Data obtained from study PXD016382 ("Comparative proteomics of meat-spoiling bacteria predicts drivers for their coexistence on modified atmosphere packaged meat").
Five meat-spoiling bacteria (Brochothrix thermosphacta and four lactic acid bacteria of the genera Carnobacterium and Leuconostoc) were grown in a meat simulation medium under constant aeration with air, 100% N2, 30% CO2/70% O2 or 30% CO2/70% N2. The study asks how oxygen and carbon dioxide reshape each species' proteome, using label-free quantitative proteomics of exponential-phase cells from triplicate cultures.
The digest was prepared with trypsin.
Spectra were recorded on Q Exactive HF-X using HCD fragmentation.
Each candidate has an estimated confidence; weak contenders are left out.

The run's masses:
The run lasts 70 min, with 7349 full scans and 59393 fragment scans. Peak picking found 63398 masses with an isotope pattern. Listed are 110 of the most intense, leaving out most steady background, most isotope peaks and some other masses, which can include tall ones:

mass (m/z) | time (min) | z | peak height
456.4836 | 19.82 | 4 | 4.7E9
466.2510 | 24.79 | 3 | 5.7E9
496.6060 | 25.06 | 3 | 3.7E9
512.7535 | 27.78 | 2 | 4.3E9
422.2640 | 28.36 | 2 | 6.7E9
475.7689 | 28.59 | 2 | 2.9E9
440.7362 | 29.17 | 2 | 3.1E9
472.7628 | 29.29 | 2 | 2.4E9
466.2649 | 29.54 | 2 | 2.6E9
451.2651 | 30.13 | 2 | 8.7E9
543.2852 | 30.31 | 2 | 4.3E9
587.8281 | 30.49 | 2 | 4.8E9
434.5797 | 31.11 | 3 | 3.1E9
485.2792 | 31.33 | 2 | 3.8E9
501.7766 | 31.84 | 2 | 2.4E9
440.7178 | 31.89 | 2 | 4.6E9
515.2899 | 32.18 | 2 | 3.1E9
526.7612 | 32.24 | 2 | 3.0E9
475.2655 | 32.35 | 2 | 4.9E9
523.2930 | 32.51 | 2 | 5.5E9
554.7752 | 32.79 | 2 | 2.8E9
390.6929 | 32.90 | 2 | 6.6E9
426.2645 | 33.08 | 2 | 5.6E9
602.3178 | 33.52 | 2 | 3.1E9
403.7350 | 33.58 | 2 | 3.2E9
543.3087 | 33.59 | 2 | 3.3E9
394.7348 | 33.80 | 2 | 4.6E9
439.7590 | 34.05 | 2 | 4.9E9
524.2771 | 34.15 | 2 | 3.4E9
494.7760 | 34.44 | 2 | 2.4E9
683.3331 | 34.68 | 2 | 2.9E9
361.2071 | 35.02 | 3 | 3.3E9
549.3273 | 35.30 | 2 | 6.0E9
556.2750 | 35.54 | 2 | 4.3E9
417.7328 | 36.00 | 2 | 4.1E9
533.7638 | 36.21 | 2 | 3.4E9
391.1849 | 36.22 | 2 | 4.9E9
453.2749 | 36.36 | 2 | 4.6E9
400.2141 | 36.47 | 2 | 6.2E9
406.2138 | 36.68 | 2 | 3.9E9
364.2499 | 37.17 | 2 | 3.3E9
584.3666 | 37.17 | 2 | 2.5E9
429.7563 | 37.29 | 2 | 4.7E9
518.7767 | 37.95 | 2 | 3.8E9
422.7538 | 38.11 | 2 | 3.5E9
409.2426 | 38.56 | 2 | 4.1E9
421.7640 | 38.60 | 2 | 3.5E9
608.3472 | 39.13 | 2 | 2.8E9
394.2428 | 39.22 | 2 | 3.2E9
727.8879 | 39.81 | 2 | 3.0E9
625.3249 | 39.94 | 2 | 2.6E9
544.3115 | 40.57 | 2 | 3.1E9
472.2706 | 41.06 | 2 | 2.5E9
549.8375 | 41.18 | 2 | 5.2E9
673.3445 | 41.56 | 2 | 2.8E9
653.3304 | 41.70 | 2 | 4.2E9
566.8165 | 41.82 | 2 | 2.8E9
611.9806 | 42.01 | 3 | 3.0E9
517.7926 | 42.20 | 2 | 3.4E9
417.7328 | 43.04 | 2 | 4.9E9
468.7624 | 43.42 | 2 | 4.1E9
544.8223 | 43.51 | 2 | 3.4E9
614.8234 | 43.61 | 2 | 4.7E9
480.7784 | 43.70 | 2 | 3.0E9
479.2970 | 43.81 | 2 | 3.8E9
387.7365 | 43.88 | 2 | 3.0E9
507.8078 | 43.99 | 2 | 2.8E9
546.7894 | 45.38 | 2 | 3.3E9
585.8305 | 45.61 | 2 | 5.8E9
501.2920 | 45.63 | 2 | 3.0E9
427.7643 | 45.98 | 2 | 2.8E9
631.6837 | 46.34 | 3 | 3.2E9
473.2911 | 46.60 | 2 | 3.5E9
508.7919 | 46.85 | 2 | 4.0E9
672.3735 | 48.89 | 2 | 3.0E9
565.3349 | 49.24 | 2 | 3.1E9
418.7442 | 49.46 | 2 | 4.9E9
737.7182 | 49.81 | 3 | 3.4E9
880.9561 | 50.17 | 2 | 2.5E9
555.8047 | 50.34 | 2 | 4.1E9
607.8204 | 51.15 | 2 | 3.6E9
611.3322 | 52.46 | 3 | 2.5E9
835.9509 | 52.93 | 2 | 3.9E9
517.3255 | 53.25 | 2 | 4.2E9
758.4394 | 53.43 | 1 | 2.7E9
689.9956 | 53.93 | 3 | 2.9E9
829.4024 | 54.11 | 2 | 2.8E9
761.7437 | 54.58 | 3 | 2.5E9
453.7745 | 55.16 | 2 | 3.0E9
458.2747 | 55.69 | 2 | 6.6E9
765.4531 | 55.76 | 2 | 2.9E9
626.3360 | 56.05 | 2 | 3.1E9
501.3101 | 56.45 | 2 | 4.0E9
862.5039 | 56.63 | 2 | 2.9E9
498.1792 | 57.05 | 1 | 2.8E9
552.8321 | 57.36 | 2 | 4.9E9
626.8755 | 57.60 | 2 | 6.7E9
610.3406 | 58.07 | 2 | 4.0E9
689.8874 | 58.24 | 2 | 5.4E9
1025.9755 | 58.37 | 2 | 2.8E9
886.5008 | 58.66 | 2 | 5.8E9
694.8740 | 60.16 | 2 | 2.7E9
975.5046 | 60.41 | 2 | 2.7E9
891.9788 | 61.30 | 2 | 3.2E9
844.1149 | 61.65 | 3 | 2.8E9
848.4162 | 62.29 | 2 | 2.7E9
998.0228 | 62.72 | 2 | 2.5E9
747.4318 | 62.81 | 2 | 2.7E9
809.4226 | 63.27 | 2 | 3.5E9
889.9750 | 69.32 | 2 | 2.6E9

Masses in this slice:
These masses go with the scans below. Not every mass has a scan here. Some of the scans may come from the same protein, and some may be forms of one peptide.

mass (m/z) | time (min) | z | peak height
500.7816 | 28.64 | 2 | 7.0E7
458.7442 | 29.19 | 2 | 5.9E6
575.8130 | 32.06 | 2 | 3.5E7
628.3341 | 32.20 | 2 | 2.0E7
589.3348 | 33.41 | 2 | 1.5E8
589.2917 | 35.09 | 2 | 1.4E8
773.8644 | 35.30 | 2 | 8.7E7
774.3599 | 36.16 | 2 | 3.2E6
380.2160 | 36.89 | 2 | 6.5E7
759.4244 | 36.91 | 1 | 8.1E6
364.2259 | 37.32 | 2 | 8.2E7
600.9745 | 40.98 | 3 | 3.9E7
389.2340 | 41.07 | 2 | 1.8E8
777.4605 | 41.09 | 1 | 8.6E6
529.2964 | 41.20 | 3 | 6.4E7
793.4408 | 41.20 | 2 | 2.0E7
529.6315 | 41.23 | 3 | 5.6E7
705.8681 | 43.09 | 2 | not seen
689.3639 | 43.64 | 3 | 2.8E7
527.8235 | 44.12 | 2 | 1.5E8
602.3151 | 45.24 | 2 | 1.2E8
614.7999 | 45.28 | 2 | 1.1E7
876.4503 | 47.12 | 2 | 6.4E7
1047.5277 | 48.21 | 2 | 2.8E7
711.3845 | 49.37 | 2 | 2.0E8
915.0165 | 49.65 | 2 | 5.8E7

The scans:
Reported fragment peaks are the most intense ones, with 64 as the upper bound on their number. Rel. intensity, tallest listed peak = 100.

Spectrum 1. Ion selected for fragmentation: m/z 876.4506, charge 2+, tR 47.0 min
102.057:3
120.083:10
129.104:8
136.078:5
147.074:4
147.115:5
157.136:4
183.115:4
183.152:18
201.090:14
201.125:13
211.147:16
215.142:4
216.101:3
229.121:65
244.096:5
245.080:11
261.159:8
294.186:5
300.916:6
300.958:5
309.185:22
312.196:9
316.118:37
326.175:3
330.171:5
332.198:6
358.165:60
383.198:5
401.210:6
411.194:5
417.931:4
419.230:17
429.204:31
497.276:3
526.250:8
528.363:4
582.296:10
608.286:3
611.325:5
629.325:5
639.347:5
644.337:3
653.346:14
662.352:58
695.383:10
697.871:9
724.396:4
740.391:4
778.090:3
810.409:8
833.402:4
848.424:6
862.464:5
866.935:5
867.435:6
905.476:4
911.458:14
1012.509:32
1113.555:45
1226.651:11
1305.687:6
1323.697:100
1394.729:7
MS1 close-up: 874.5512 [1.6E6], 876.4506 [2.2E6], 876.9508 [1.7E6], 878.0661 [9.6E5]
Peak annotations:
- immonium E, 102.057
- y1-H2O, 129.104
- immonium Y, 136.078
- y1, 147.115
- int. PL-CO, 183.152
- int. EA, 201.090
- a2, 201.125
- int. PL, 211.147
- int. LT, 215.142
- b2, 229.121
- int. DE, 245.080
- y2, 261.159
- int. PLT-H2O, 294.186
- int. PLT, 312.196
- int. DEA, 316.118
- a3, 330.171
- y3, 332.198
- b3, 358.165
- a4, 401.210
- b4-H2O, 411.194
- y4, 419.230
- b4, 429.204
- y5, 582.296
- int. PLTTTD, 629.325
- b6, 639.347
- y12-H2O++, 653.346
- y12++, 662.352
- y6, 695.383
- y13++, 697.871
- b7, 740.391
- y7, 810.409
- y8, 911.458
- y9, 1012.509
- y10, 1113.555
- y11, 1226.651
- y12-H2O, 1305.687
- y12, 1323.697
- y13, 1394.729
Likeliest peptide: LDEAPLTTTDLYSANK, probability 0.99
From: Oligopeptide ABC transporter, periplasmic oligopeptide-binding protein OppA (TC 3.A.1.5.1) (C122C_1638, A0A9Q3SYW4)

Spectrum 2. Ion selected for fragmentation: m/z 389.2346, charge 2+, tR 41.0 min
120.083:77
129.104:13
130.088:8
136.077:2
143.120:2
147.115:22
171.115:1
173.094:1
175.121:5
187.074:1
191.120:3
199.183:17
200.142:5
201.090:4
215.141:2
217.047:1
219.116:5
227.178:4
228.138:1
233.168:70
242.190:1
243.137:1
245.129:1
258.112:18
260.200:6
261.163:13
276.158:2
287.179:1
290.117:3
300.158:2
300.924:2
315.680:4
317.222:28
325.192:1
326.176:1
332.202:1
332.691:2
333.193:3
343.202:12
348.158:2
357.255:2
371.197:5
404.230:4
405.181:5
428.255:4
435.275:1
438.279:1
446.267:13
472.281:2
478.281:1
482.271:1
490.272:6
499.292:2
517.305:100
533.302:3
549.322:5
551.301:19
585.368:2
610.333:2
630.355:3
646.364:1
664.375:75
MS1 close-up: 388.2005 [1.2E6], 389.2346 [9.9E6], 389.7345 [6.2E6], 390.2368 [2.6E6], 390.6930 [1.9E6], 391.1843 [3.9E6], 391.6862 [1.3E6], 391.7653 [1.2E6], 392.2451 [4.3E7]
Peak annotations:
- immonium F, 120.083
- y1-H2O, 129.104
- y1-NH3, 130.088
- int. GL-CO, 143.120
- y1, 147.115
- int. GL, 171.115
- int. AE-CO, 173.094
- int. EG, 187.074
- int. FA-CO, 191.120
- int. AE, 201.090
- int. FA, 219.116
- a2, 233.168
- y2-H2O, 242.190
- int. AEG, 258.112
- y2, 260.200
- b2, 261.163
- int. EGL, 300.158
- y3, 317.222
- b3, 332.202
- y6++, 332.691
- int. FAE, 348.158
- int. AEGL, 371.197
- int. FAEG, 405.181
- y4-H2O, 428.255
- y4, 446.267
- y5-H2O, 499.292
- y5, 517.305
- y6-H2O, 646.364
- y6, 664.375
Likeliest peptide: LFAEGLK, probability 0.95
From: Oligopeptide ABC transporter, periplasmic oligopeptide-binding protein OppA (TC 3.A.1.5.1) (C122C_1638, A0A9Q3SYW4)

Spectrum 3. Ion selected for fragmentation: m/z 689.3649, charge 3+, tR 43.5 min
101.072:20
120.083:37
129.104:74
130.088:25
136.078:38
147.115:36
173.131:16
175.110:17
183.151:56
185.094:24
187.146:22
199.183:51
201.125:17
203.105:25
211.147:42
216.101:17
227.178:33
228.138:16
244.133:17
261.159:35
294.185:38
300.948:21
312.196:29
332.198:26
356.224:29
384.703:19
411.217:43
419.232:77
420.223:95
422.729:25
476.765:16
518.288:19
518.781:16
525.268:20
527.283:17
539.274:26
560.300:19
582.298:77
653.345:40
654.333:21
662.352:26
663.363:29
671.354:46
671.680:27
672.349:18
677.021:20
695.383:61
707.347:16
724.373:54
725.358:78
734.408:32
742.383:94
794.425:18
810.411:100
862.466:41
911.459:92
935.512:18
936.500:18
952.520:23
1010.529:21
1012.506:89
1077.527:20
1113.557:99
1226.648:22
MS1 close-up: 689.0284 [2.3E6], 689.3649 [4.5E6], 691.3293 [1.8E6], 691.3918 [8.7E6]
Peak annotations:
- a1, 101.072
- y1-H2O, 129.104
- y1-NH3, 130.088
- immonium Y, 136.078
- y1, 147.115
- int. TT-CO, 175.110
- int. PL-CO, 183.151
- int. TT-H2O, 185.094
- int. TT, 203.105
- int. PL, 211.147
- y2-NH3, 244.133
- y2, 261.159
- int. PLT-H2O, 294.185
- int. PLT, 312.196
- y3, 332.198
- b8-H2O++, 411.217
- y4, 419.232
- b8++, 420.223
- b9++, 476.765
- b10-H2O++, 518.288
- b10-NH3++, 518.781
- y5, 582.298
- y12-H2O++, 653.345
- y12++, 662.352
- y6, 695.383
- b7-H2O, 724.373
- b7-NH3, 725.358
- b7, 742.383
- y7, 810.411
- y8, 911.459
- b9, 952.520
- y9, 1012.506
- y10, 1113.557
- y11, 1226.648
Likeliest peptide: QGKLDEAPLTTTDLYSANK picked at isotope +1, probability 0.99
From: Oligopeptide ABC transporter, periplasmic oligopeptide-binding protein OppA (TC 3.A.1.5.1) (C122C_1638, A0A9Q3SYW4)

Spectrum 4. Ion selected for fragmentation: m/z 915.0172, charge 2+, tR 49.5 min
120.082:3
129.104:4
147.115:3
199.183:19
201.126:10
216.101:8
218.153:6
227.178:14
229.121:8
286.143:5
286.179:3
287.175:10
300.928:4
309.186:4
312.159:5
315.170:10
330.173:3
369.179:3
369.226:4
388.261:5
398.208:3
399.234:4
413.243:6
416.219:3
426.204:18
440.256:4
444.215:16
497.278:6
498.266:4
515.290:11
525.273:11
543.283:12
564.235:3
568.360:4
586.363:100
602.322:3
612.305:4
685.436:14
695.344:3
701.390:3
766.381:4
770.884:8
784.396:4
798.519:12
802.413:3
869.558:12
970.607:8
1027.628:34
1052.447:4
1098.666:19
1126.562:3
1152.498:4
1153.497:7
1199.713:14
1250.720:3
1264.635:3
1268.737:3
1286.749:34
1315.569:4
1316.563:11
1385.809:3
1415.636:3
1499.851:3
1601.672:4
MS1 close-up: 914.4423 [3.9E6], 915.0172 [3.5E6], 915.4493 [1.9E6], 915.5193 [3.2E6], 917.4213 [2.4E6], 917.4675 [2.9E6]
Peak annotations:
- y1-H2O, 129.104
- y1, 147.115
- a2, 201.126
- int. TGG, 216.101
- y2, 218.153
- b2, 229.121
- int. TAL, 286.179
- b3-H2O, 312.159
- int. VTGG, 315.170
- b3, 330.173
- b4-H2O, 369.179
- y4, 388.261
- a5, 416.219
- b5-H2O, 426.204
- int. PTGLA, 440.256
- b5, 444.215
- a6, 515.290
- b6-H2O, 525.273
- b6, 543.283
- y6, 586.363
- b7-H2O, 612.305
- y7, 685.436
- b9-H2O, 784.396
- y8, 798.519
- y9, 869.558
- y10, 970.607
- y11, 1027.628
- y12, 1098.666
- y13, 1199.713
- y14-H2O, 1268.737
- y14, 1286.749
- y15, 1385.809
- y17, 1499.851
Likeliest peptide: EVTGGVSTAGTALVPTGLAK, probability 0.99
From: Oligopeptide ABC transporter, periplasmic oligopeptide-binding protein OppA (TC 3.A.1.5.1) (C122C_1638, A0A9Q3SYW4)

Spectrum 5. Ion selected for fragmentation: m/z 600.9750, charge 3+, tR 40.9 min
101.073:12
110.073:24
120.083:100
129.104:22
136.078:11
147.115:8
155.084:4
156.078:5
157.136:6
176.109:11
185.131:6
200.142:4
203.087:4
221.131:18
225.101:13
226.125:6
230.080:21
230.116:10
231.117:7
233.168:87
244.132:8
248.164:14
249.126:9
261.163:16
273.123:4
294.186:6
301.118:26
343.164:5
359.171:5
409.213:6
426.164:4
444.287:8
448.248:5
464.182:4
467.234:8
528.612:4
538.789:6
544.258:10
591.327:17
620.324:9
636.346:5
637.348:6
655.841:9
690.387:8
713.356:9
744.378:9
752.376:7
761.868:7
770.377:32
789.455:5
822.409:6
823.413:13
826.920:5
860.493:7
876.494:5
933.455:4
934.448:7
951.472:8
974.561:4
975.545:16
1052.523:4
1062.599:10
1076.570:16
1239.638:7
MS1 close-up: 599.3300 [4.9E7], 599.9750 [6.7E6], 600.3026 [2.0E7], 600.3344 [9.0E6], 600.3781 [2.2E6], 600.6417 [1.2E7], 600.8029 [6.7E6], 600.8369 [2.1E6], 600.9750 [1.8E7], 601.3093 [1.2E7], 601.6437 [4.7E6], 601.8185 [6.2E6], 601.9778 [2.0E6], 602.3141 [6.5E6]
Peak annotations:
- immonium F, 120.083
- y1-H2O, 129.104
- immonium Y, 136.078
- y1, 147.115
- int. KA, 200.142
- int. ND, 230.080
- a2, 233.168
- y2, 248.164
- b2, 261.163
- int. NDA, 301.118
- int. IND, 343.164
- y4, 448.248
- int. NDAY, 464.182
- y10++, 538.789
- y11++, 620.324
- y12++, 655.841
- y6, 690.387
- y13++, 713.356
- y14-NH3++, 761.868
- y14++, 770.377
- y7, 789.455
- y15++, 826.920
- y8, 860.493
- y10, 1076.570
- y11, 1239.638
Likeliest peptide: FINDAYTDAVNKAETK picked at isotope +1, probability 0.99
From: Oligopeptide ABC transporter, periplasmic oligopeptide-binding protein OppA (TC 3.A.1.5.1) (C122C_1638, A0A9Q3SYW4)

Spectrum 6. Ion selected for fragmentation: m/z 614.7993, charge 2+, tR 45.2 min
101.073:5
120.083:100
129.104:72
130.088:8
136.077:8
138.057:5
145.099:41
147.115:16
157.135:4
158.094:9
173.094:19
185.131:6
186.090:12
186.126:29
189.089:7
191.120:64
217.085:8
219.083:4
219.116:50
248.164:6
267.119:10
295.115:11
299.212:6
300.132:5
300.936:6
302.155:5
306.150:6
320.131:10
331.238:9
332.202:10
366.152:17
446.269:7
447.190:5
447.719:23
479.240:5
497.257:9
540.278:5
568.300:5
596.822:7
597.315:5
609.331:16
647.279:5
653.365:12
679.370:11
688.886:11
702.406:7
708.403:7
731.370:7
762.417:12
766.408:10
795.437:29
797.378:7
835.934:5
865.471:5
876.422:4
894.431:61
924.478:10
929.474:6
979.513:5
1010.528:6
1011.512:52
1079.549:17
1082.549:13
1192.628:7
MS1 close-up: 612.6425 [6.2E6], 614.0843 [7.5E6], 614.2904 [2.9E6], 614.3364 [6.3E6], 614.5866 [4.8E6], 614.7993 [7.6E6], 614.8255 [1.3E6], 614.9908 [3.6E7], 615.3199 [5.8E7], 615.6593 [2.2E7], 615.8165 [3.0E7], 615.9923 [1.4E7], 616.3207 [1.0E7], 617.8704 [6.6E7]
Peak annotations:
- immonium F, 120.083
- immonium Y, 136.077
- a2, 158.094
- b2, 186.090
- b3, 300.132
- b6, 647.279
- y5, 679.370
- y6-CH4SO, 702.406
- y6, 766.408
- y7-CH4SO, 865.471
- y7, 929.474
- y8-CH4SO, 979.513
Likeliest peptide: NANYSPLM(ox)FR, probability 0.90
From: Oligopeptide ABC transporter, periplasmic oligopeptide-binding protein OppA (TC 3.A.1.5.1) (C122C_1638, A0A9Q3SYW4)

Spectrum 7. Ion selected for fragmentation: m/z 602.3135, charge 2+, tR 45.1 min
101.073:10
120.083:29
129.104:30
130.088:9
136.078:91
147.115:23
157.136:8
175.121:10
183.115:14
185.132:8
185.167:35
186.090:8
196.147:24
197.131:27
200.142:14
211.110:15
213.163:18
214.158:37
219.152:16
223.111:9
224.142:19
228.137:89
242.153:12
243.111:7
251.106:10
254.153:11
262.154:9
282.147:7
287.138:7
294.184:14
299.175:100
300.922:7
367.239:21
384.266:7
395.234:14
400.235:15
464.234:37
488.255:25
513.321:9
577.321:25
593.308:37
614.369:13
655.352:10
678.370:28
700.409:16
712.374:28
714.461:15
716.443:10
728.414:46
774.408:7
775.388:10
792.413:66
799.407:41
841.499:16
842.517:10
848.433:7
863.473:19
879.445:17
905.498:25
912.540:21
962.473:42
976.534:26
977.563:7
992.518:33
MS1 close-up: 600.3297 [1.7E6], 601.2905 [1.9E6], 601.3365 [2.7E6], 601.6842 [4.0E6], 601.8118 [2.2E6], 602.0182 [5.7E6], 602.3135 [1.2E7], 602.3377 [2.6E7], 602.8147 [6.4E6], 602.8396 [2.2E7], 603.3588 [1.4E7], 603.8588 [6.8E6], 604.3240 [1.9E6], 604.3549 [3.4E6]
Peak annotations:
- a1, 101.073
- immonium F, 120.083
- y1-H2O, 129.104
- y1-NH3, 130.088
- immonium Y, 136.078
- y1, 147.115
- a2, 214.158
- b2-H2O, 224.142
- b2, 242.153
- y2, 294.184
- y3, 395.234
- precursor-H2O++, 593.308
- y5, 655.352
- y6, 712.374
- y7, 799.407
- y8, 962.473
Likeliest peptide: QLYSGPYTFK, probability 0.99
From: Oligopeptide ABC transporter, periplasmic oligopeptide-binding protein OppA (TC 3.A.1.5.1) (C122C_1638, A0A9Q3SYW4)
Further peaks fit a co-eluting peptide: LNALNTIAM(ox)AR (2+), giving y1 175.121, b2 228.137, b3 299.175, y4 464.234, y5 577.321, y6 678.370, y7 792.413, y8 905.498, y9 976.534

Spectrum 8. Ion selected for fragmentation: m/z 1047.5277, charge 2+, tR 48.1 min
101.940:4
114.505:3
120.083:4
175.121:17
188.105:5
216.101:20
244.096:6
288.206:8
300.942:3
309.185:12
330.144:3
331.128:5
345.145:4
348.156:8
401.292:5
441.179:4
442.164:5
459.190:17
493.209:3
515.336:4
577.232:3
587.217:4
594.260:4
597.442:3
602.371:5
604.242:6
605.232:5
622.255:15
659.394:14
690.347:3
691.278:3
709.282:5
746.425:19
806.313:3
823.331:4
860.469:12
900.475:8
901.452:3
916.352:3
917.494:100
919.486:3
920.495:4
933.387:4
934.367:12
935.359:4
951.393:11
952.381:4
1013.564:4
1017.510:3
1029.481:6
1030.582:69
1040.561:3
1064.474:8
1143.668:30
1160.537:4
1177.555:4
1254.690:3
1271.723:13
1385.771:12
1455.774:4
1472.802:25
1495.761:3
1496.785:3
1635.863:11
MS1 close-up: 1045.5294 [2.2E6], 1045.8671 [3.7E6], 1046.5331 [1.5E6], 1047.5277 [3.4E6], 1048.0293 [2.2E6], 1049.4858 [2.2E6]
Peak annotations:
- y1, 175.121
- a2, 188.105
- b2, 216.101
- int. DQ, 244.096
- y2, 288.206
- int. SNQ, 330.144
- b3, 331.128
- int. TDQ, 345.145
- y3, 401.292
- b4-H2O, 441.179
- b4-NH3, 442.164
- b4, 459.190
- int. QYSN, 493.209
- y4, 515.336
- a5, 594.260
- y5, 602.371
- b5-H2O, 604.242
- b5-NH3, 605.232
- b5, 622.255
- y6, 659.394
- b6-H2O, 691.278
- b6, 709.282
- y7, 746.425
- b7-NH3, 806.313
- b7, 823.331
- y8, 860.469
- y9, 917.494
- b8-H2O, 933.387
- b8-NH3, 934.367
- b8, 951.393
- y10, 1030.582
- b9, 1064.474
- y11, 1143.668
- b10-NH3, 1160.537
- b10, 1177.555
- y12-NH3, 1254.690
- y12, 1271.723
- y13, 1385.771
- y14-NH3, 1455.774
- y14, 1472.802
- y15, 1635.863
Likeliest peptide: NTDQYSNQIIGNSGSNLLR, probability 0.99
From: Oligopeptide ABC transporter, periplasmic oligopeptide-binding protein OppA (TC 3.A.1.5.1) (C122C_1638, A0A9Q3SYW4)

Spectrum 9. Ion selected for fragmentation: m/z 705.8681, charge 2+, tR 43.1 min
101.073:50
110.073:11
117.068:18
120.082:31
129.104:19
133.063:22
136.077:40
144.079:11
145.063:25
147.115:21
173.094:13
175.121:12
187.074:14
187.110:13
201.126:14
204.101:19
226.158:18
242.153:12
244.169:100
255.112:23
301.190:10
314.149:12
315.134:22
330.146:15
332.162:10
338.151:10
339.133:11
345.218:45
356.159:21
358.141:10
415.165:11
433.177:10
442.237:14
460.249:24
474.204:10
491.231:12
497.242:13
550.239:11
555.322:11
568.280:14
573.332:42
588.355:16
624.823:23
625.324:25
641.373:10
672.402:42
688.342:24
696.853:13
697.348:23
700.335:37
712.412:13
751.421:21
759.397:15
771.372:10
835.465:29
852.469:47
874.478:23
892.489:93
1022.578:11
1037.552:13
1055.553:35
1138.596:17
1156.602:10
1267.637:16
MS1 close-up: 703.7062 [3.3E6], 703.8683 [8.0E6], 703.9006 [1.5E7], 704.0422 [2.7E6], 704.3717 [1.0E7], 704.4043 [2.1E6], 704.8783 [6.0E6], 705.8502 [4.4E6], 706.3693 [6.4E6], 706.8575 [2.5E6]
Peak annotations:
- immonium Q, 101.073
- immonium Y, 136.077
- y1, 175.121
- b2, 187.110
- y5, 588.355
- y6, 751.421
- y7, 852.469
- y9, 1022.578
Likeliest peptide: VSSDGLTYTAQLR, probability 0.90
From: Oligopeptide ABC transporter, periplasmic oligopeptide-binding protein OppA (TC 3.A.1.5.1) (C122C_1638, A0A9Q3SYW4)

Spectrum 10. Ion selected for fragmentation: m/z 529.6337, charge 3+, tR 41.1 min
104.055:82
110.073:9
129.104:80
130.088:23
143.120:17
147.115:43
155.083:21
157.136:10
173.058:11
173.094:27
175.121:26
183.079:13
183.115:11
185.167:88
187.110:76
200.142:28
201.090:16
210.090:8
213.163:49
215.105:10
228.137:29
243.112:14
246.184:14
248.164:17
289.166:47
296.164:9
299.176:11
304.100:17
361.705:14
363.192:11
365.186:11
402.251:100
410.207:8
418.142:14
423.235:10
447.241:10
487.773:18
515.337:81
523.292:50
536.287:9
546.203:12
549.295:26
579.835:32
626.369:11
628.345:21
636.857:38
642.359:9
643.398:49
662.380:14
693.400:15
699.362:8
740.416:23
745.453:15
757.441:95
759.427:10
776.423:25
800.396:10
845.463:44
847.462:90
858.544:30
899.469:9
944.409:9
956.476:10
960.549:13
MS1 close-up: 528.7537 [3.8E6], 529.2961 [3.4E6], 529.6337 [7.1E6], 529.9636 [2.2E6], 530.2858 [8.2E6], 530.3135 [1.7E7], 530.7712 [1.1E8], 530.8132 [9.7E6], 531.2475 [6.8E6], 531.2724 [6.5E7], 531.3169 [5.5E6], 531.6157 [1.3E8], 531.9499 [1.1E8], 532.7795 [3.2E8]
Peak annotations:
- y1-H2O, 129.104
- y1-NH3, 130.088
- y1, 147.115
- a2, 173.094
- b2-H2O, 183.079
- b2, 201.090
- y2, 246.184
- b3-H2O, 296.164
- b4-H2O, 410.207
- y8++, 487.773
- y9++, 523.292
- y10++, 579.835
- y11-NH3++, 628.345
- y11++, 636.857
- y12++, 693.400
Likeliest peptide: EALNLATNRDELVK picked at isotope +1, probability 0.99
From: Oligopeptide ABC transporter, periplasmic oligopeptide-binding protein OppA (TC 3.A.1.5.1) (C122C_1638, A0A9Q3SYW4)

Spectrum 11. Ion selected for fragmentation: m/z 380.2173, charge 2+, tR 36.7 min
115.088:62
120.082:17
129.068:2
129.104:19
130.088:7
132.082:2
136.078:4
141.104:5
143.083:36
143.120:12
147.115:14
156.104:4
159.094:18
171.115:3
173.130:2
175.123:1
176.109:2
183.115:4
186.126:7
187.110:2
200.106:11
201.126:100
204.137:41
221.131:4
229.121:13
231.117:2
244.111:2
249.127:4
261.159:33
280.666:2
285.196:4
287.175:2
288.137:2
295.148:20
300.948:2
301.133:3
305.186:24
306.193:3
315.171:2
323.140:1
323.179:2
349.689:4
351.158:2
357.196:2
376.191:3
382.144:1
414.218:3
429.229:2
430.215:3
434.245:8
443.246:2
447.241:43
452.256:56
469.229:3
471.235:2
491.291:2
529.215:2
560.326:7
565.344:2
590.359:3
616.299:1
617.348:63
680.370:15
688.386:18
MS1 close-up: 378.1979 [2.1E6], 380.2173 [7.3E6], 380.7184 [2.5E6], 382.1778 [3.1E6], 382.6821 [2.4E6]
Peak annotations:
- a2, 115.088
- int. AG, 129.068
- y1-H2O, 129.104
- y1-NH3, 130.088
- b2, 143.083
- int. GL-CO, 143.120
- y1, 147.115
- immonium W, 159.094
- int. GL, 171.115
- y2-H2O, 186.126
- y2-NH3, 187.110
- b3, 200.106
- y2, 204.137
- int. WG, 244.111
- y3, 261.159
- y5++, 280.666
- int. WGG, 301.133
- int. GLW, 357.196
- int. GLWG, 414.218
- y4-H2O, 429.229
- y4-NH3, 430.215
- y4, 447.241
- y5, 560.326
- y6, 617.348
- y7, 688.386
Likeliest peptide: AAGLWGGK, probability 0.99
From: Oligopeptide ABC transporter, periplasmic oligopeptide-binding protein OppA (TC 3.A.1.5.1) (C122C_1638, A0A9Q3SYW4)

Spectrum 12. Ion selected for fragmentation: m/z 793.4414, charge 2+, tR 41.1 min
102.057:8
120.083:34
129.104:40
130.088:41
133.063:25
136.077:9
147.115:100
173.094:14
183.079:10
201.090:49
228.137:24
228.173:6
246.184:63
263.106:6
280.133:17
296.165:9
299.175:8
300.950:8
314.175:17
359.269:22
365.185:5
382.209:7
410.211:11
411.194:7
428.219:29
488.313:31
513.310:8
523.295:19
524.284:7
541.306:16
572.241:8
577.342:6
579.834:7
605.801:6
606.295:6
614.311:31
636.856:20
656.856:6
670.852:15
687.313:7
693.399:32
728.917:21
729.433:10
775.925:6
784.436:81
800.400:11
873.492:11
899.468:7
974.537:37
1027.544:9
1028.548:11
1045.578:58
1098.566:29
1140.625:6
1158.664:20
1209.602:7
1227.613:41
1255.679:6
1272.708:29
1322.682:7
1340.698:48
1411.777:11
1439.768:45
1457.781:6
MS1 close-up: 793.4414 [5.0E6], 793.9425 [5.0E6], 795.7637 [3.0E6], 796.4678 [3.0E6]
Peak annotations:
- a1, 102.057
- y1-H2O, 129.104
- y1-NH3, 130.088
- y1, 147.115
- a2, 173.094
- b2-H2O, 183.079
- b2, 201.090
- int. LN, 228.137
- y2-H2O, 228.173
- y2, 246.184
- b3-H2O, 296.165
- int. ALN, 299.175
- b3, 314.175
- y3, 359.269
- b4-H2O, 410.211
- b4-NH3, 411.194
- b4, 428.219
- y4, 488.313
- a5, 513.310
- y9++, 523.295
- b5-NH3, 524.284
- b5, 541.306
- y10++, 579.834
- b11-NH3++, 605.801
- b11++, 614.311
- y11++, 636.856
- b12++, 670.852
- y12++, 693.399
- y13++, 728.917
- precursor-H2O++, 784.436
- y7, 873.492
- y8, 974.537
- y9-NH3, 1028.548
- y9, 1045.578
- b10, 1098.566
- y10, 1158.664
- b11-H2O, 1209.602
- b11, 1227.613
- y11-NH3, 1255.679
- y11, 1272.708
- b12-H2O, 1322.682
- b12, 1340.698
- a13, 1411.777
- b13, 1439.768
Likeliest peptide: EALNLATNRDELVK, probability 0.99
From: Oligopeptide ABC transporter, periplasmic oligopeptide-binding protein OppA (TC 3.A.1.5.1) (C122C_1638, A0A9Q3SYW4)

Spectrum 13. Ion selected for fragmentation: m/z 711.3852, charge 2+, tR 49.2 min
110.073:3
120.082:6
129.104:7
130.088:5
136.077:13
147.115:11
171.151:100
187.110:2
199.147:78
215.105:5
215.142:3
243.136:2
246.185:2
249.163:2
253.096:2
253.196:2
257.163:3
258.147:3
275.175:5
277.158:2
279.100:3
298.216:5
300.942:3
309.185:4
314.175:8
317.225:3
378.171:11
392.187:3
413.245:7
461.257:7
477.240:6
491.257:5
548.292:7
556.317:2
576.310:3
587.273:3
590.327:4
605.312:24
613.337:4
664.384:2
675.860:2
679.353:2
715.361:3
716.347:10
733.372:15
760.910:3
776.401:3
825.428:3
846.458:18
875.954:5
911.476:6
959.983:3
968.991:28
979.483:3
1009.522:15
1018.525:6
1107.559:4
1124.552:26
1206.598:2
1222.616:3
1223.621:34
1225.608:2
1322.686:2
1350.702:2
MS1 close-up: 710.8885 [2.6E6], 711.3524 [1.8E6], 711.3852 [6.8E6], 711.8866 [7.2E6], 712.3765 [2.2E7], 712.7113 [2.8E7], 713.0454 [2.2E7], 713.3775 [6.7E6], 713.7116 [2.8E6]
Peak annotations:
- y1-H2O, 129.104
- y1-NH3, 130.088
- immonium Y, 136.077
- y1, 147.115
- a2, 171.151
- int. VD-CO, 187.110
- b2, 199.147
- int. VD, 215.105
- int. YL-CO, 249.163
- y2-H2O, 257.163
- y2-NH3, 258.147
- y2, 275.175
- int. YL, 277.158
- int. DY, 279.100
- b3, 298.216
- int. VVD, 314.175
- int. VDY, 378.171
- int. DYL, 392.187
- b4, 413.245
- y3, 461.257
- int. VVDY, 477.240
- int. VDYL, 491.257
- y4, 548.292
- b5, 576.310
- y5, 605.312
- y6-H2O, 715.361
- y6-NH3, 716.347
- y6, 733.372
- y7, 846.458
- y8, 1009.522
- y9, 1124.552
- y10-NH3, 1206.598
- y10, 1223.621
- y11, 1322.686
Likeliest peptide: VVVDYLQGSWQK, probability 0.99
From: Oligopeptide ABC transporter, periplasmic oligopeptide-binding protein OppA (TC 3.A.1.5.1) (C122C_1638, A0A9Q3SYW4)

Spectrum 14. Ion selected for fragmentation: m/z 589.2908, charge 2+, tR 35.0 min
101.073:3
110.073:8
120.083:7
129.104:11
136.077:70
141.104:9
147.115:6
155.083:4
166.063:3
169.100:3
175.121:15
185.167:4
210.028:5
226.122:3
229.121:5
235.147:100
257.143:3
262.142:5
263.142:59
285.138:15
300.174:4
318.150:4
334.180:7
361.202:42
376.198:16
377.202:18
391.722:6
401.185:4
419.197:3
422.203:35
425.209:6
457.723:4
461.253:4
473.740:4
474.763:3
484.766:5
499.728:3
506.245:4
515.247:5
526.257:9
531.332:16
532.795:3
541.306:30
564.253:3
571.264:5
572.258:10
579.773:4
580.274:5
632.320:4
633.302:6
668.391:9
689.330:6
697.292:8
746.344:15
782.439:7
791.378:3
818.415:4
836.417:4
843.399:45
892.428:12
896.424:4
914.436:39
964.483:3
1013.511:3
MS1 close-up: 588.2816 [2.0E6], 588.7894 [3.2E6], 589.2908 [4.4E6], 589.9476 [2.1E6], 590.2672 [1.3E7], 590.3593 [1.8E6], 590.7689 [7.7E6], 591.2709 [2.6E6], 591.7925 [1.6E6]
Peak annotations:
- y1-H2O, 129.104
- immonium Y, 136.077
- int. AP-CO, 141.104
- y1, 147.115
- int. PG, 155.083
- int. AP, 169.100
- int. APG, 226.122
- a2, 235.147
- y2, 262.142
- b2, 263.142
- int. PGY, 318.150
- b3, 334.180
- int. PGYT, 419.197
- y7++, 422.203
- y3, 425.209
- y8++, 457.723
- y4, 526.257
- precursor-NH3++, 580.274
- int. PGYTYD, 697.292
- y6, 746.344
- y7, 843.399
- y8-H2O, 896.424
- y8, 914.436
- y9, 1013.511
Likeliest peptide: YVAPGYTYDK picked at isotope +1, probability 0.99
From: Oligopeptide ABC transporter, periplasmic oligopeptide-binding protein OppA (TC 3.A.1.5.1) (C122C_1638, A0A9Q3SYW4)

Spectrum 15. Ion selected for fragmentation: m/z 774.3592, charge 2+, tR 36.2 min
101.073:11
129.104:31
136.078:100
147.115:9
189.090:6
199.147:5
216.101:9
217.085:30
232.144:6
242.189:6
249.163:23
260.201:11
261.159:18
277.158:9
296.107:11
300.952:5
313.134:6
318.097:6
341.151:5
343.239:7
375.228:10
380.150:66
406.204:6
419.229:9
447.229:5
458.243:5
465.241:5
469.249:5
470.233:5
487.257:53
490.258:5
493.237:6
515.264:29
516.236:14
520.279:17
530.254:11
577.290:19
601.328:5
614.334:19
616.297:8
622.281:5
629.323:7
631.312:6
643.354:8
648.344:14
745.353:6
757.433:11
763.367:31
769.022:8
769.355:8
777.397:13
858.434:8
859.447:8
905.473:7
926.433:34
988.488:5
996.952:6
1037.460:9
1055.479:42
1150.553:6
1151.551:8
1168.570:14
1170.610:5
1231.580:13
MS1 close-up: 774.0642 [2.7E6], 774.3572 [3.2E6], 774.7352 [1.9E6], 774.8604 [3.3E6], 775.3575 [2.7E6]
Peak annotations:
- immonium Q, 101.073
- y1-H2O, 129.104
- immonium Y, 136.078
- y1, 147.115
- a2, 189.090
- int. TN, 216.101
- b2, 217.085
- int. YI-CO, 249.163
- y2, 261.159
- int. YI, 277.158
- b3, 380.150
- int. YIE, 406.204
- y4, 419.229
- a4, 465.241
- b4, 493.237
- y5, 520.279
- b5, 622.281
- y6-NH3, 631.312
- y6, 648.344
- y7-H2O, 745.353
- y7, 763.367
- y8, 926.433
- y9-H2O, 1037.460
- y9, 1055.479
- y10-H2O, 1150.553
- y10, 1168.570
Likeliest peptide: TDYIEYN(deam)QTGTNK, probability 0.98
From: Oligopeptide ABC transporter, periplasmic oligopeptide-binding protein OppA (TC 3.A.1.5.1) (C122C_1638, A0A9Q3SYW4)

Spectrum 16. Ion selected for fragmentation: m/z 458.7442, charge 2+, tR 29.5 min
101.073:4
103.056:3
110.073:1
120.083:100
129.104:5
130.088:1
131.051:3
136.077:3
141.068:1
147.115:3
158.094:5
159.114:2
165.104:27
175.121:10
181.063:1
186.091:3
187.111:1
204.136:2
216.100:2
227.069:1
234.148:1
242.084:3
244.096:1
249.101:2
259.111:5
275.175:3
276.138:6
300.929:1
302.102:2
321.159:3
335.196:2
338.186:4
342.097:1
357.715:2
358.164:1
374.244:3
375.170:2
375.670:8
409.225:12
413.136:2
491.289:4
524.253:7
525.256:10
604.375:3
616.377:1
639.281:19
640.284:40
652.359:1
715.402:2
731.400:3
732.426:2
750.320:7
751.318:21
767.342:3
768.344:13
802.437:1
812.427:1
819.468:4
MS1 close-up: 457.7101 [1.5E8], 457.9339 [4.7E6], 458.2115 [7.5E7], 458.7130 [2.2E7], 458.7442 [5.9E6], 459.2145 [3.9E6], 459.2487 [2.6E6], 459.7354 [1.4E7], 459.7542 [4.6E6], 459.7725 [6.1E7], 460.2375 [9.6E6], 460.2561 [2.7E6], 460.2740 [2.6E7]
Peak annotations:
- y1-H2O, 129.104
- y1-NH3, 130.088
- y1, 147.115
- a2, 158.094
- b2, 186.091
- y2-NH3, 187.111
- y2, 204.136
- y3, 275.175
- y4, 374.244
- b4-NH3, 413.136
- y6, 616.377
- y7, 731.400
- y8, 802.437
Likeliest peptide: NADEIVAGK, probability 0.90
From: Oligopeptide ABC transporter, periplasmic oligopeptide-binding protein OppA (TC 3.A.1.5.1) (C122C_1638, A0A9Q3SYW4)
Further peaks fit a co-eluting peptide: FQDDAYR (2+), giving y1 175.121, b2 276.138, y2 338.186, y3 409.225, y4 524.253, y5 639.281, y6 767.342

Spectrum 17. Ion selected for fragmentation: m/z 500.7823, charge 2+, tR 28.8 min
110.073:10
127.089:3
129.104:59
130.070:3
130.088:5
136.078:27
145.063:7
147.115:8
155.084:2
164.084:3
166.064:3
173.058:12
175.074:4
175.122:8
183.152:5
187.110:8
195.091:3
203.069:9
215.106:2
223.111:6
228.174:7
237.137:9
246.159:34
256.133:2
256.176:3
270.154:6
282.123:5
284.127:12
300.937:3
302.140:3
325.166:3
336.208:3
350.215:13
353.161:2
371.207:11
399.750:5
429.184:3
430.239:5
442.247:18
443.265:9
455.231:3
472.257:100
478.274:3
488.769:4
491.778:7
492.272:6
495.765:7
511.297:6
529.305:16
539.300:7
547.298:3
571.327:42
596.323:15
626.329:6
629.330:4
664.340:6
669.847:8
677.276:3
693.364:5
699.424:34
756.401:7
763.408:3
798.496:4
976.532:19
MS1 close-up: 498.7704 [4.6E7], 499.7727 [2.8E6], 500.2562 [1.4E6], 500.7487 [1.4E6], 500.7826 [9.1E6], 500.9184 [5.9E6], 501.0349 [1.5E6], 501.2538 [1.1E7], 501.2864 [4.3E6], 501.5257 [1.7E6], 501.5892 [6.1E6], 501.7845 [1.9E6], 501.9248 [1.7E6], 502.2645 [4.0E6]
Peak annotations:
- a2, 175.074
- y1, 175.122
- int. SV, 187.110
- b2, 203.069
- int. VK, 228.174
- y2, 246.159
- b3-H2O, 284.127
- b3, 302.140
- y6++, 350.215
- y7++, 399.750
- b4, 430.239
- y8++, 443.265
- y4-NH3, 455.231
- y4, 472.257
- precursor-H2O++, 491.778
- precursor-NH3++, 492.272
- b5-H2O, 511.297
- b5, 529.305
- y5, 571.327
- y6, 699.424
- y7, 798.496
Likeliest peptide: DSVKVPEAR, probability 0.99
From: Oligopeptide ABC transporter, periplasmic oligopeptide-binding protein OppA (TC 3.A.1.5.1) (C122C_1638, A0A9Q3SYW4)

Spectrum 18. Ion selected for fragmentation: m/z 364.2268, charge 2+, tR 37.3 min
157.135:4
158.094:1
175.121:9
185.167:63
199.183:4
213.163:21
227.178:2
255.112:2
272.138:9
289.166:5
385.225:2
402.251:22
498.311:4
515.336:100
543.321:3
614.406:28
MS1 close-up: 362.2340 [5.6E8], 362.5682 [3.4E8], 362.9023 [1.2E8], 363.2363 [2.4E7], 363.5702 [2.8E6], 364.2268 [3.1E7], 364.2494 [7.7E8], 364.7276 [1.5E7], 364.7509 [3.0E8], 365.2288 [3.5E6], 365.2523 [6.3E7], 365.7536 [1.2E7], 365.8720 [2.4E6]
Peak annotations:
- a2, 157.135
- y5, 543.321
Likeliest peptide: AIPDLAK, probability 0.50
From: Oligopeptide ABC transporter, periplasmic oligopeptide-binding protein OppA (TC 3.A.1.5.1) (C122C_1638, A0A9Q3SYW4), if the peptide is right

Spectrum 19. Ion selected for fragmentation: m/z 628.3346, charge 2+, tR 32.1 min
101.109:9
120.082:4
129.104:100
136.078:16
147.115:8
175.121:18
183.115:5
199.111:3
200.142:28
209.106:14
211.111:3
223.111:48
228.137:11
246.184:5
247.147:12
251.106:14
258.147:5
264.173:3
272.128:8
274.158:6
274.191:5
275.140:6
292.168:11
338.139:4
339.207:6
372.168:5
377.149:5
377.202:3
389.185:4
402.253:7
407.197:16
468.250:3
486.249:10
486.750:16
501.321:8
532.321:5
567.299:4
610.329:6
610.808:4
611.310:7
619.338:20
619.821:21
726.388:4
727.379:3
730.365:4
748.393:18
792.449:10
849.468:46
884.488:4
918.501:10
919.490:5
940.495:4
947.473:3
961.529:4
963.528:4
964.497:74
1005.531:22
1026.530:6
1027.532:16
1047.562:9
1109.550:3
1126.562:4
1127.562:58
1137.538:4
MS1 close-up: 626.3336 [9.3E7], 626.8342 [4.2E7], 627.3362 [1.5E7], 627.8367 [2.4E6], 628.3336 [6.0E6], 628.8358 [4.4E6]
Peak annotations:
- immonium K, 101.109
- y1-H2O, 129.104
- immonium Y, 136.078
- y1, 147.115
- b2, 209.106
- y2, 246.184
- b3, 372.168
- precursor-NH3++, 619.821
- y8, 884.488
- y9, 1047.562
- b10, 1109.550
Likeliest peptide: AHYALQNPDVK, probability 0.90
From: Oligopeptide ABC transporter, periplasmic oligopeptide-binding protein OppA (TC 3.A.1.5.1) (C122C_1638, A0A9Q3SYW4)
Further peaks fit a co-eluting peptide: SYSGLESTGQVK (2+), giving b2 251.106, b3 338.139, y7 748.393, y9 918.501, y10 1005.531

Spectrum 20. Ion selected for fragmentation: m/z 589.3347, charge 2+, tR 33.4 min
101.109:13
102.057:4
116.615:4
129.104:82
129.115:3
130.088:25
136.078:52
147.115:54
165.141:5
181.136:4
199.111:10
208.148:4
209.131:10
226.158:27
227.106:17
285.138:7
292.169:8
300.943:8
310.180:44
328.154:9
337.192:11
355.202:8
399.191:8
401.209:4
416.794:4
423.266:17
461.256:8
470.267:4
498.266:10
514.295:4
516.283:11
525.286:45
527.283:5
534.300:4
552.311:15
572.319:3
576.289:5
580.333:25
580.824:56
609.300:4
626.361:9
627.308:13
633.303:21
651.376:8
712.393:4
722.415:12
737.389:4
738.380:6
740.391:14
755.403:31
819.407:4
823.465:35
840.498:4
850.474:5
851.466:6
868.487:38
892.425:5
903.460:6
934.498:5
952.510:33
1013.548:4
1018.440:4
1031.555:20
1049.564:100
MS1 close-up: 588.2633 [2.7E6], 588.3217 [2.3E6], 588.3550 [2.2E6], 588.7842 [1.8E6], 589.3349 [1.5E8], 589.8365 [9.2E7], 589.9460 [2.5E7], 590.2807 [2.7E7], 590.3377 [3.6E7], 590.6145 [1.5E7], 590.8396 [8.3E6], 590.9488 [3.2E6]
Peak annotations:
- a1, 101.109
- immonium E, 102.057
- y1-H2O, 129.104
- y1-NH3, 130.088
- immonium Y, 136.078
- y1, 147.115
- int. PE-CO, 199.111
- b2-H2O, 208.148
- b2-NH3, 209.131
- b2, 226.158
- int. PE, 227.106
- y2-H2O, 292.169
- y2, 310.180
- int. PET, 328.154
- b3-H2O, 337.192
- b3, 355.202
- int. PETA, 399.191
- int. ETAV, 401.209
- y3, 423.266
- int. PETAV, 498.266
- b9++, 516.283
- y9++, 525.286
- b5, 527.283
- y4-H2O, 534.300
- y4, 552.311
- precursor-H2O++, 580.333
- precursor-NH3++, 580.824
- b6, 626.361
- int. PETAVE, 627.308
- y5, 651.376
- y6, 722.415
- b7-H2O, 737.389
- b7-NH3, 738.380
- b7, 755.403
- y7, 823.465
- a8, 840.498
- b8-H2O, 850.474
- b8-NH3, 851.466
- b8, 868.487
- y8-H2O, 934.498
- y8, 952.510
- b9-H2O, 1013.548
- b9, 1031.555
- y9, 1049.564
Likeliest peptide: KPETAVELYK, probability 0.99
From: Oligopeptide ABC transporter, periplasmic oligopeptide-binding protein OppA (TC 3.A.1.5.1) (C122C_1638, A0A9Q3SYW4)

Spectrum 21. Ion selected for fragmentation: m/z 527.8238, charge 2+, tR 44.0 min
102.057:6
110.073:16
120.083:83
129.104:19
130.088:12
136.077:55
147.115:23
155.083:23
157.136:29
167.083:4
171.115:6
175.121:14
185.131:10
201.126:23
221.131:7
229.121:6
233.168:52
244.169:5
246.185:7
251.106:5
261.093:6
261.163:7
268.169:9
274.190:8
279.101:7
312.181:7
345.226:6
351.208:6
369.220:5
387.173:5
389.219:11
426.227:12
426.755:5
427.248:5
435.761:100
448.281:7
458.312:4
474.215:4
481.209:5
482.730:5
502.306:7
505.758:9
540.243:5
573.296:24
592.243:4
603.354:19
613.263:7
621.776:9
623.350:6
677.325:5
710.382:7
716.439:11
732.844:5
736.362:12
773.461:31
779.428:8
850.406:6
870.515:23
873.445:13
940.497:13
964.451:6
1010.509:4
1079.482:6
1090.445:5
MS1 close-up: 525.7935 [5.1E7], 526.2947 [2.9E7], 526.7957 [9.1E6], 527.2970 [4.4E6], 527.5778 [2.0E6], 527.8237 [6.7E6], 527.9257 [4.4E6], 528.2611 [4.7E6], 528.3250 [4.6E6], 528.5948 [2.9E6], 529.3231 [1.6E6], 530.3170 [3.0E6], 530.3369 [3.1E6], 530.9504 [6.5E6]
Peak annotations:
- y1-H2O, 129.104
- y1-NH3, 130.088
- y1, 147.115
- a2, 157.136
- b2, 185.131
- int. LPG, 268.169
- int. PGLT, 369.220
- y3, 389.219
- y8-H2O++, 426.755
- y8-NH3++, 427.248
- y8++, 435.761
- y4, 502.306
- y5, 603.354
- y6, 716.439
- y7, 773.461
- y8, 870.515
Likeliest peptide: ALPGLTINQK, probability 0.99
From: Oligopeptide ABC transporter, periplasmic oligopeptide-binding protein OppA (TC 3.A.1.5.1) (C122C_1638, A0A9Q3SYW4)

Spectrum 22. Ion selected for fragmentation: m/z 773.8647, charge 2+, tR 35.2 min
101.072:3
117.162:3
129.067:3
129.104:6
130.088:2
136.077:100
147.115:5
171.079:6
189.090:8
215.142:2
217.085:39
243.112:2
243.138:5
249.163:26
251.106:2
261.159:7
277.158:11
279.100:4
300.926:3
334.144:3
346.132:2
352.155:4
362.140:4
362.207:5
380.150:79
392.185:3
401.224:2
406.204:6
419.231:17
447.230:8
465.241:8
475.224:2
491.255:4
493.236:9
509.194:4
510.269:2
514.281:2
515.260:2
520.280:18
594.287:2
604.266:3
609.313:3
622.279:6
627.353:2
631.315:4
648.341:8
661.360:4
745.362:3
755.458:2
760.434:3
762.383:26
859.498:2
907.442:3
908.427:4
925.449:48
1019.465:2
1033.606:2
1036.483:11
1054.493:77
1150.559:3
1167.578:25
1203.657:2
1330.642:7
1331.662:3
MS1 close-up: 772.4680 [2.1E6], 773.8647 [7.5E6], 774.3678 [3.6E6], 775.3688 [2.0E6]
Relative to scan 15, this peptide measures about 0.99 Da lighter. Shared peaks include scan 15's b3, b4, b5, y1, y2, y4, y5 and y6. Moved by the same mass: that scan's y7 to 762.383, y8 to 925.449, y9 to 1054.493, y10 to 1167.578.
Peak annotations:
- immonium Q, 101.072
- y1-H2O, 129.104
- y1-NH3, 130.088
- immonium Y, 136.077
- y1, 147.115
- a2, 189.090
- int. IE-CO, 215.142
- b2, 217.085
- int. NQ, 243.112
- int. IE, 243.138
- int. YI-CO, 249.163
- int. DY-CO, 251.106
- y2, 261.159
- int. YI, 277.158
- int. DY, 279.100
- a3, 352.155
- b3-H2O, 362.140
- y3, 362.207
- b3, 380.150
- int. DYI, 392.185
- int. YIE, 406.204
- y4, 419.231
- a4, 465.241
- b4-H2O, 475.224
- b4, 493.236
- y5, 520.280
- a5, 594.287
- b5-H2O, 604.266
- b5, 622.279
- y6-NH3, 631.315
- y6, 648.341
- y7-NH3, 745.362
- y7, 762.383
- y8-H2O, 907.442
- y8-NH3, 908.427
- y8, 925.449
- y9-H2O, 1036.483
- y9, 1054.493
- y10-NH3, 1150.559
- y10, 1167.578
- y11, 1330.642
Likeliest peptide: TDYIEYNQTGTNK, probability 0.99
From: Oligopeptide ABC transporter, periplasmic oligopeptide-binding protein OppA (TC 3.A.1.5.1) (C122C_1638, A0A9Q3SYW4)
Further peaks fit a co-eluting peptide: NTQTNEVVAVGSEAK (2+), giving y5 491.255, y7 661.360, y8 760.434, y9 859.498

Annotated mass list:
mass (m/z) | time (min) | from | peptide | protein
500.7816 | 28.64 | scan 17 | DSVKVPEAR | Oligopeptide ABC transporter, periplasmic oligopeptide-binding protein OppA (TC 3.A.1.5.1) (A0A9Q3SYW4)
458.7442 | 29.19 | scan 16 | NADEIVAGK | Oligopeptide ABC transporter, periplasmic oligopeptide-binding protein OppA (TC 3.A.1.5.1) (A0A9Q3SYW4)
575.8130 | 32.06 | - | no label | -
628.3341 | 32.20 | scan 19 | AHYALQNPDVK | Oligopeptide ABC transporter, periplasmic oligopeptide-binding protein OppA (TC 3.A.1.5.1) (A0A9Q3SYW4)
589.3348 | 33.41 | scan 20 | KPETAVELYK | Oligopeptide ABC transporter, periplasmic oligopeptide-binding protein OppA (TC 3.A.1.5.1) (A0A9Q3SYW4)
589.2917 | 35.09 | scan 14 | YVAPGYTYDK picked at isotope +1 | Oligopeptide ABC transporter, periplasmic oligopeptide-binding protein OppA (TC 3.A.1.5.1) (A0A9Q3SYW4)
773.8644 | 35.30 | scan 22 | TDYIEYNQTGTNK | Oligopeptide ABC transporter, periplasmic oligopeptide-binding protein OppA (TC 3.A.1.5.1) (A0A9Q3SYW4)
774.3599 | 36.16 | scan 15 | TDYIEYN(deam)QTGTNK | Oligopeptide ABC transporter, periplasmic oligopeptide-binding protein OppA (TC 3.A.1.5.1) (A0A9Q3SYW4)
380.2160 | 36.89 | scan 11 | AAGLWGGK | Oligopeptide ABC transporter, periplasmic oligopeptide-binding protein OppA (TC 3.A.1.5.1) (A0A9Q3SYW4)
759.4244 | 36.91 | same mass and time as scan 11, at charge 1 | AAGLWGGK | Oligopeptide ABC transporter, periplasmic oligopeptide-binding protein OppA (TC 3.A.1.5.1) (A0A9Q3SYW4)
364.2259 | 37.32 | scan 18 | AIPDLAK (uncertain) | Oligopeptide ABC transporter, periplasmic oligopeptide-binding protein OppA (TC 3.A.1.5.1) (A0A9Q3SYW4), if the peptide is right
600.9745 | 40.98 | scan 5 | FINDAYTDAVNKAETK picked at isotope +1 | Oligopeptide ABC transporter, periplasmic oligopeptide-binding protein OppA (TC 3.A.1.5.1) (A0A9Q3SYW4)
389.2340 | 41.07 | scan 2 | LFAEGLK | Oligopeptide ABC transporter, periplasmic oligopeptide-binding protein OppA (TC 3.A.1.5.1) (A0A9Q3SYW4)
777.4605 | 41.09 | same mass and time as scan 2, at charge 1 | LFAEGLK | Oligopeptide ABC transporter, periplasmic oligopeptide-binding protein OppA (TC 3.A.1.5.1) (A0A9Q3SYW4)
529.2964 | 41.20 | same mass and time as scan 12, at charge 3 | EALNLATNRDELVK | Oligopeptide ABC transporter, periplasmic oligopeptide-binding protein OppA (TC 3.A.1.5.1) (A0A9Q3SYW4)
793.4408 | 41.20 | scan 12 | EALNLATNRDELVK | Oligopeptide ABC transporter, periplasmic oligopeptide-binding protein OppA (TC 3.A.1.5.1) (A0A9Q3SYW4)
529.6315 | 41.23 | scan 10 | EALNLATNRDELVK picked at isotope +1 | Oligopeptide ABC transporter, periplasmic oligopeptide-binding protein OppA (TC 3.A.1.5.1) (A0A9Q3SYW4)
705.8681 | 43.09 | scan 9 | VSSDGLTYTAQLR | Oligopeptide ABC transporter, periplasmic oligopeptide-binding protein OppA (TC 3.A.1.5.1) (A0A9Q3SYW4)
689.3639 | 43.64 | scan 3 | QGKLDEAPLTTTDLYSANK picked at isotope +1 | Oligopeptide ABC transporter, periplasmic oligopeptide-binding protein OppA (TC 3.A.1.5.1) (A0A9Q3SYW4)
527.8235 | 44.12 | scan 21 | ALPGLTINQK | Oligopeptide ABC transporter, periplasmic oligopeptide-binding protein OppA (TC 3.A.1.5.1) (A0A9Q3SYW4)
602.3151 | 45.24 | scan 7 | QLYSGPYTFK | Oligopeptide ABC transporter, periplasmic oligopeptide-binding protein OppA (TC 3.A.1.5.1) (A0A9Q3SYW4)
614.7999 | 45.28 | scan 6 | NANYSPLM(ox)FR | Oligopeptide ABC transporter, periplasmic oligopeptide-binding protein OppA (TC 3.A.1.5.1) (A0A9Q3SYW4)
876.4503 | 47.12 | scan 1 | LDEAPLTTTDLYSANK | Oligopeptide ABC transporter, periplasmic oligopeptide-binding protein OppA (TC 3.A.1.5.1) (A0A9Q3SYW4)
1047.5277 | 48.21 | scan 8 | NTDQYSNQIIGNSGSNLLR | Oligopeptide ABC transporter, periplasmic oligopeptide-binding protein OppA (TC 3.A.1.5.1) (A0A9Q3SYW4)
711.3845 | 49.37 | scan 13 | VVVDYLQGSWQK | Oligopeptide ABC transporter, periplasmic oligopeptide-binding protein OppA (TC 3.A.1.5.1) (A0A9Q3SYW4)
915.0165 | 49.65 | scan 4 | EVTGGVSTAGTALVPTGLAK | Oligopeptide ABC transporter, periplasmic oligopeptide-binding protein OppA (TC 3.A.1.5.1) (A0A9Q3SYW4)

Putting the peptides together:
- Scans 1, 2, 3, 4, 5, 6, 7, 8, 9, 10, 11, 12, 13, 14, 15, 16, 17, 19, 20, 21 and 22: 19 peptides of Oligopeptide ABC transporter, periplasmic oligopeptide-binding protein OppA (TC 3.A.1.5.1) (C122C_1638, A0A9Q3SYW4). These scans cover residues 23-30, 54-72, 89-101, 142-150, 207-216, 251-279, 283-304, 313-346, 356-365, 371-377, 399-420, 468-483 and 505-525 of its 544 residues. Scan 18 may belong here too.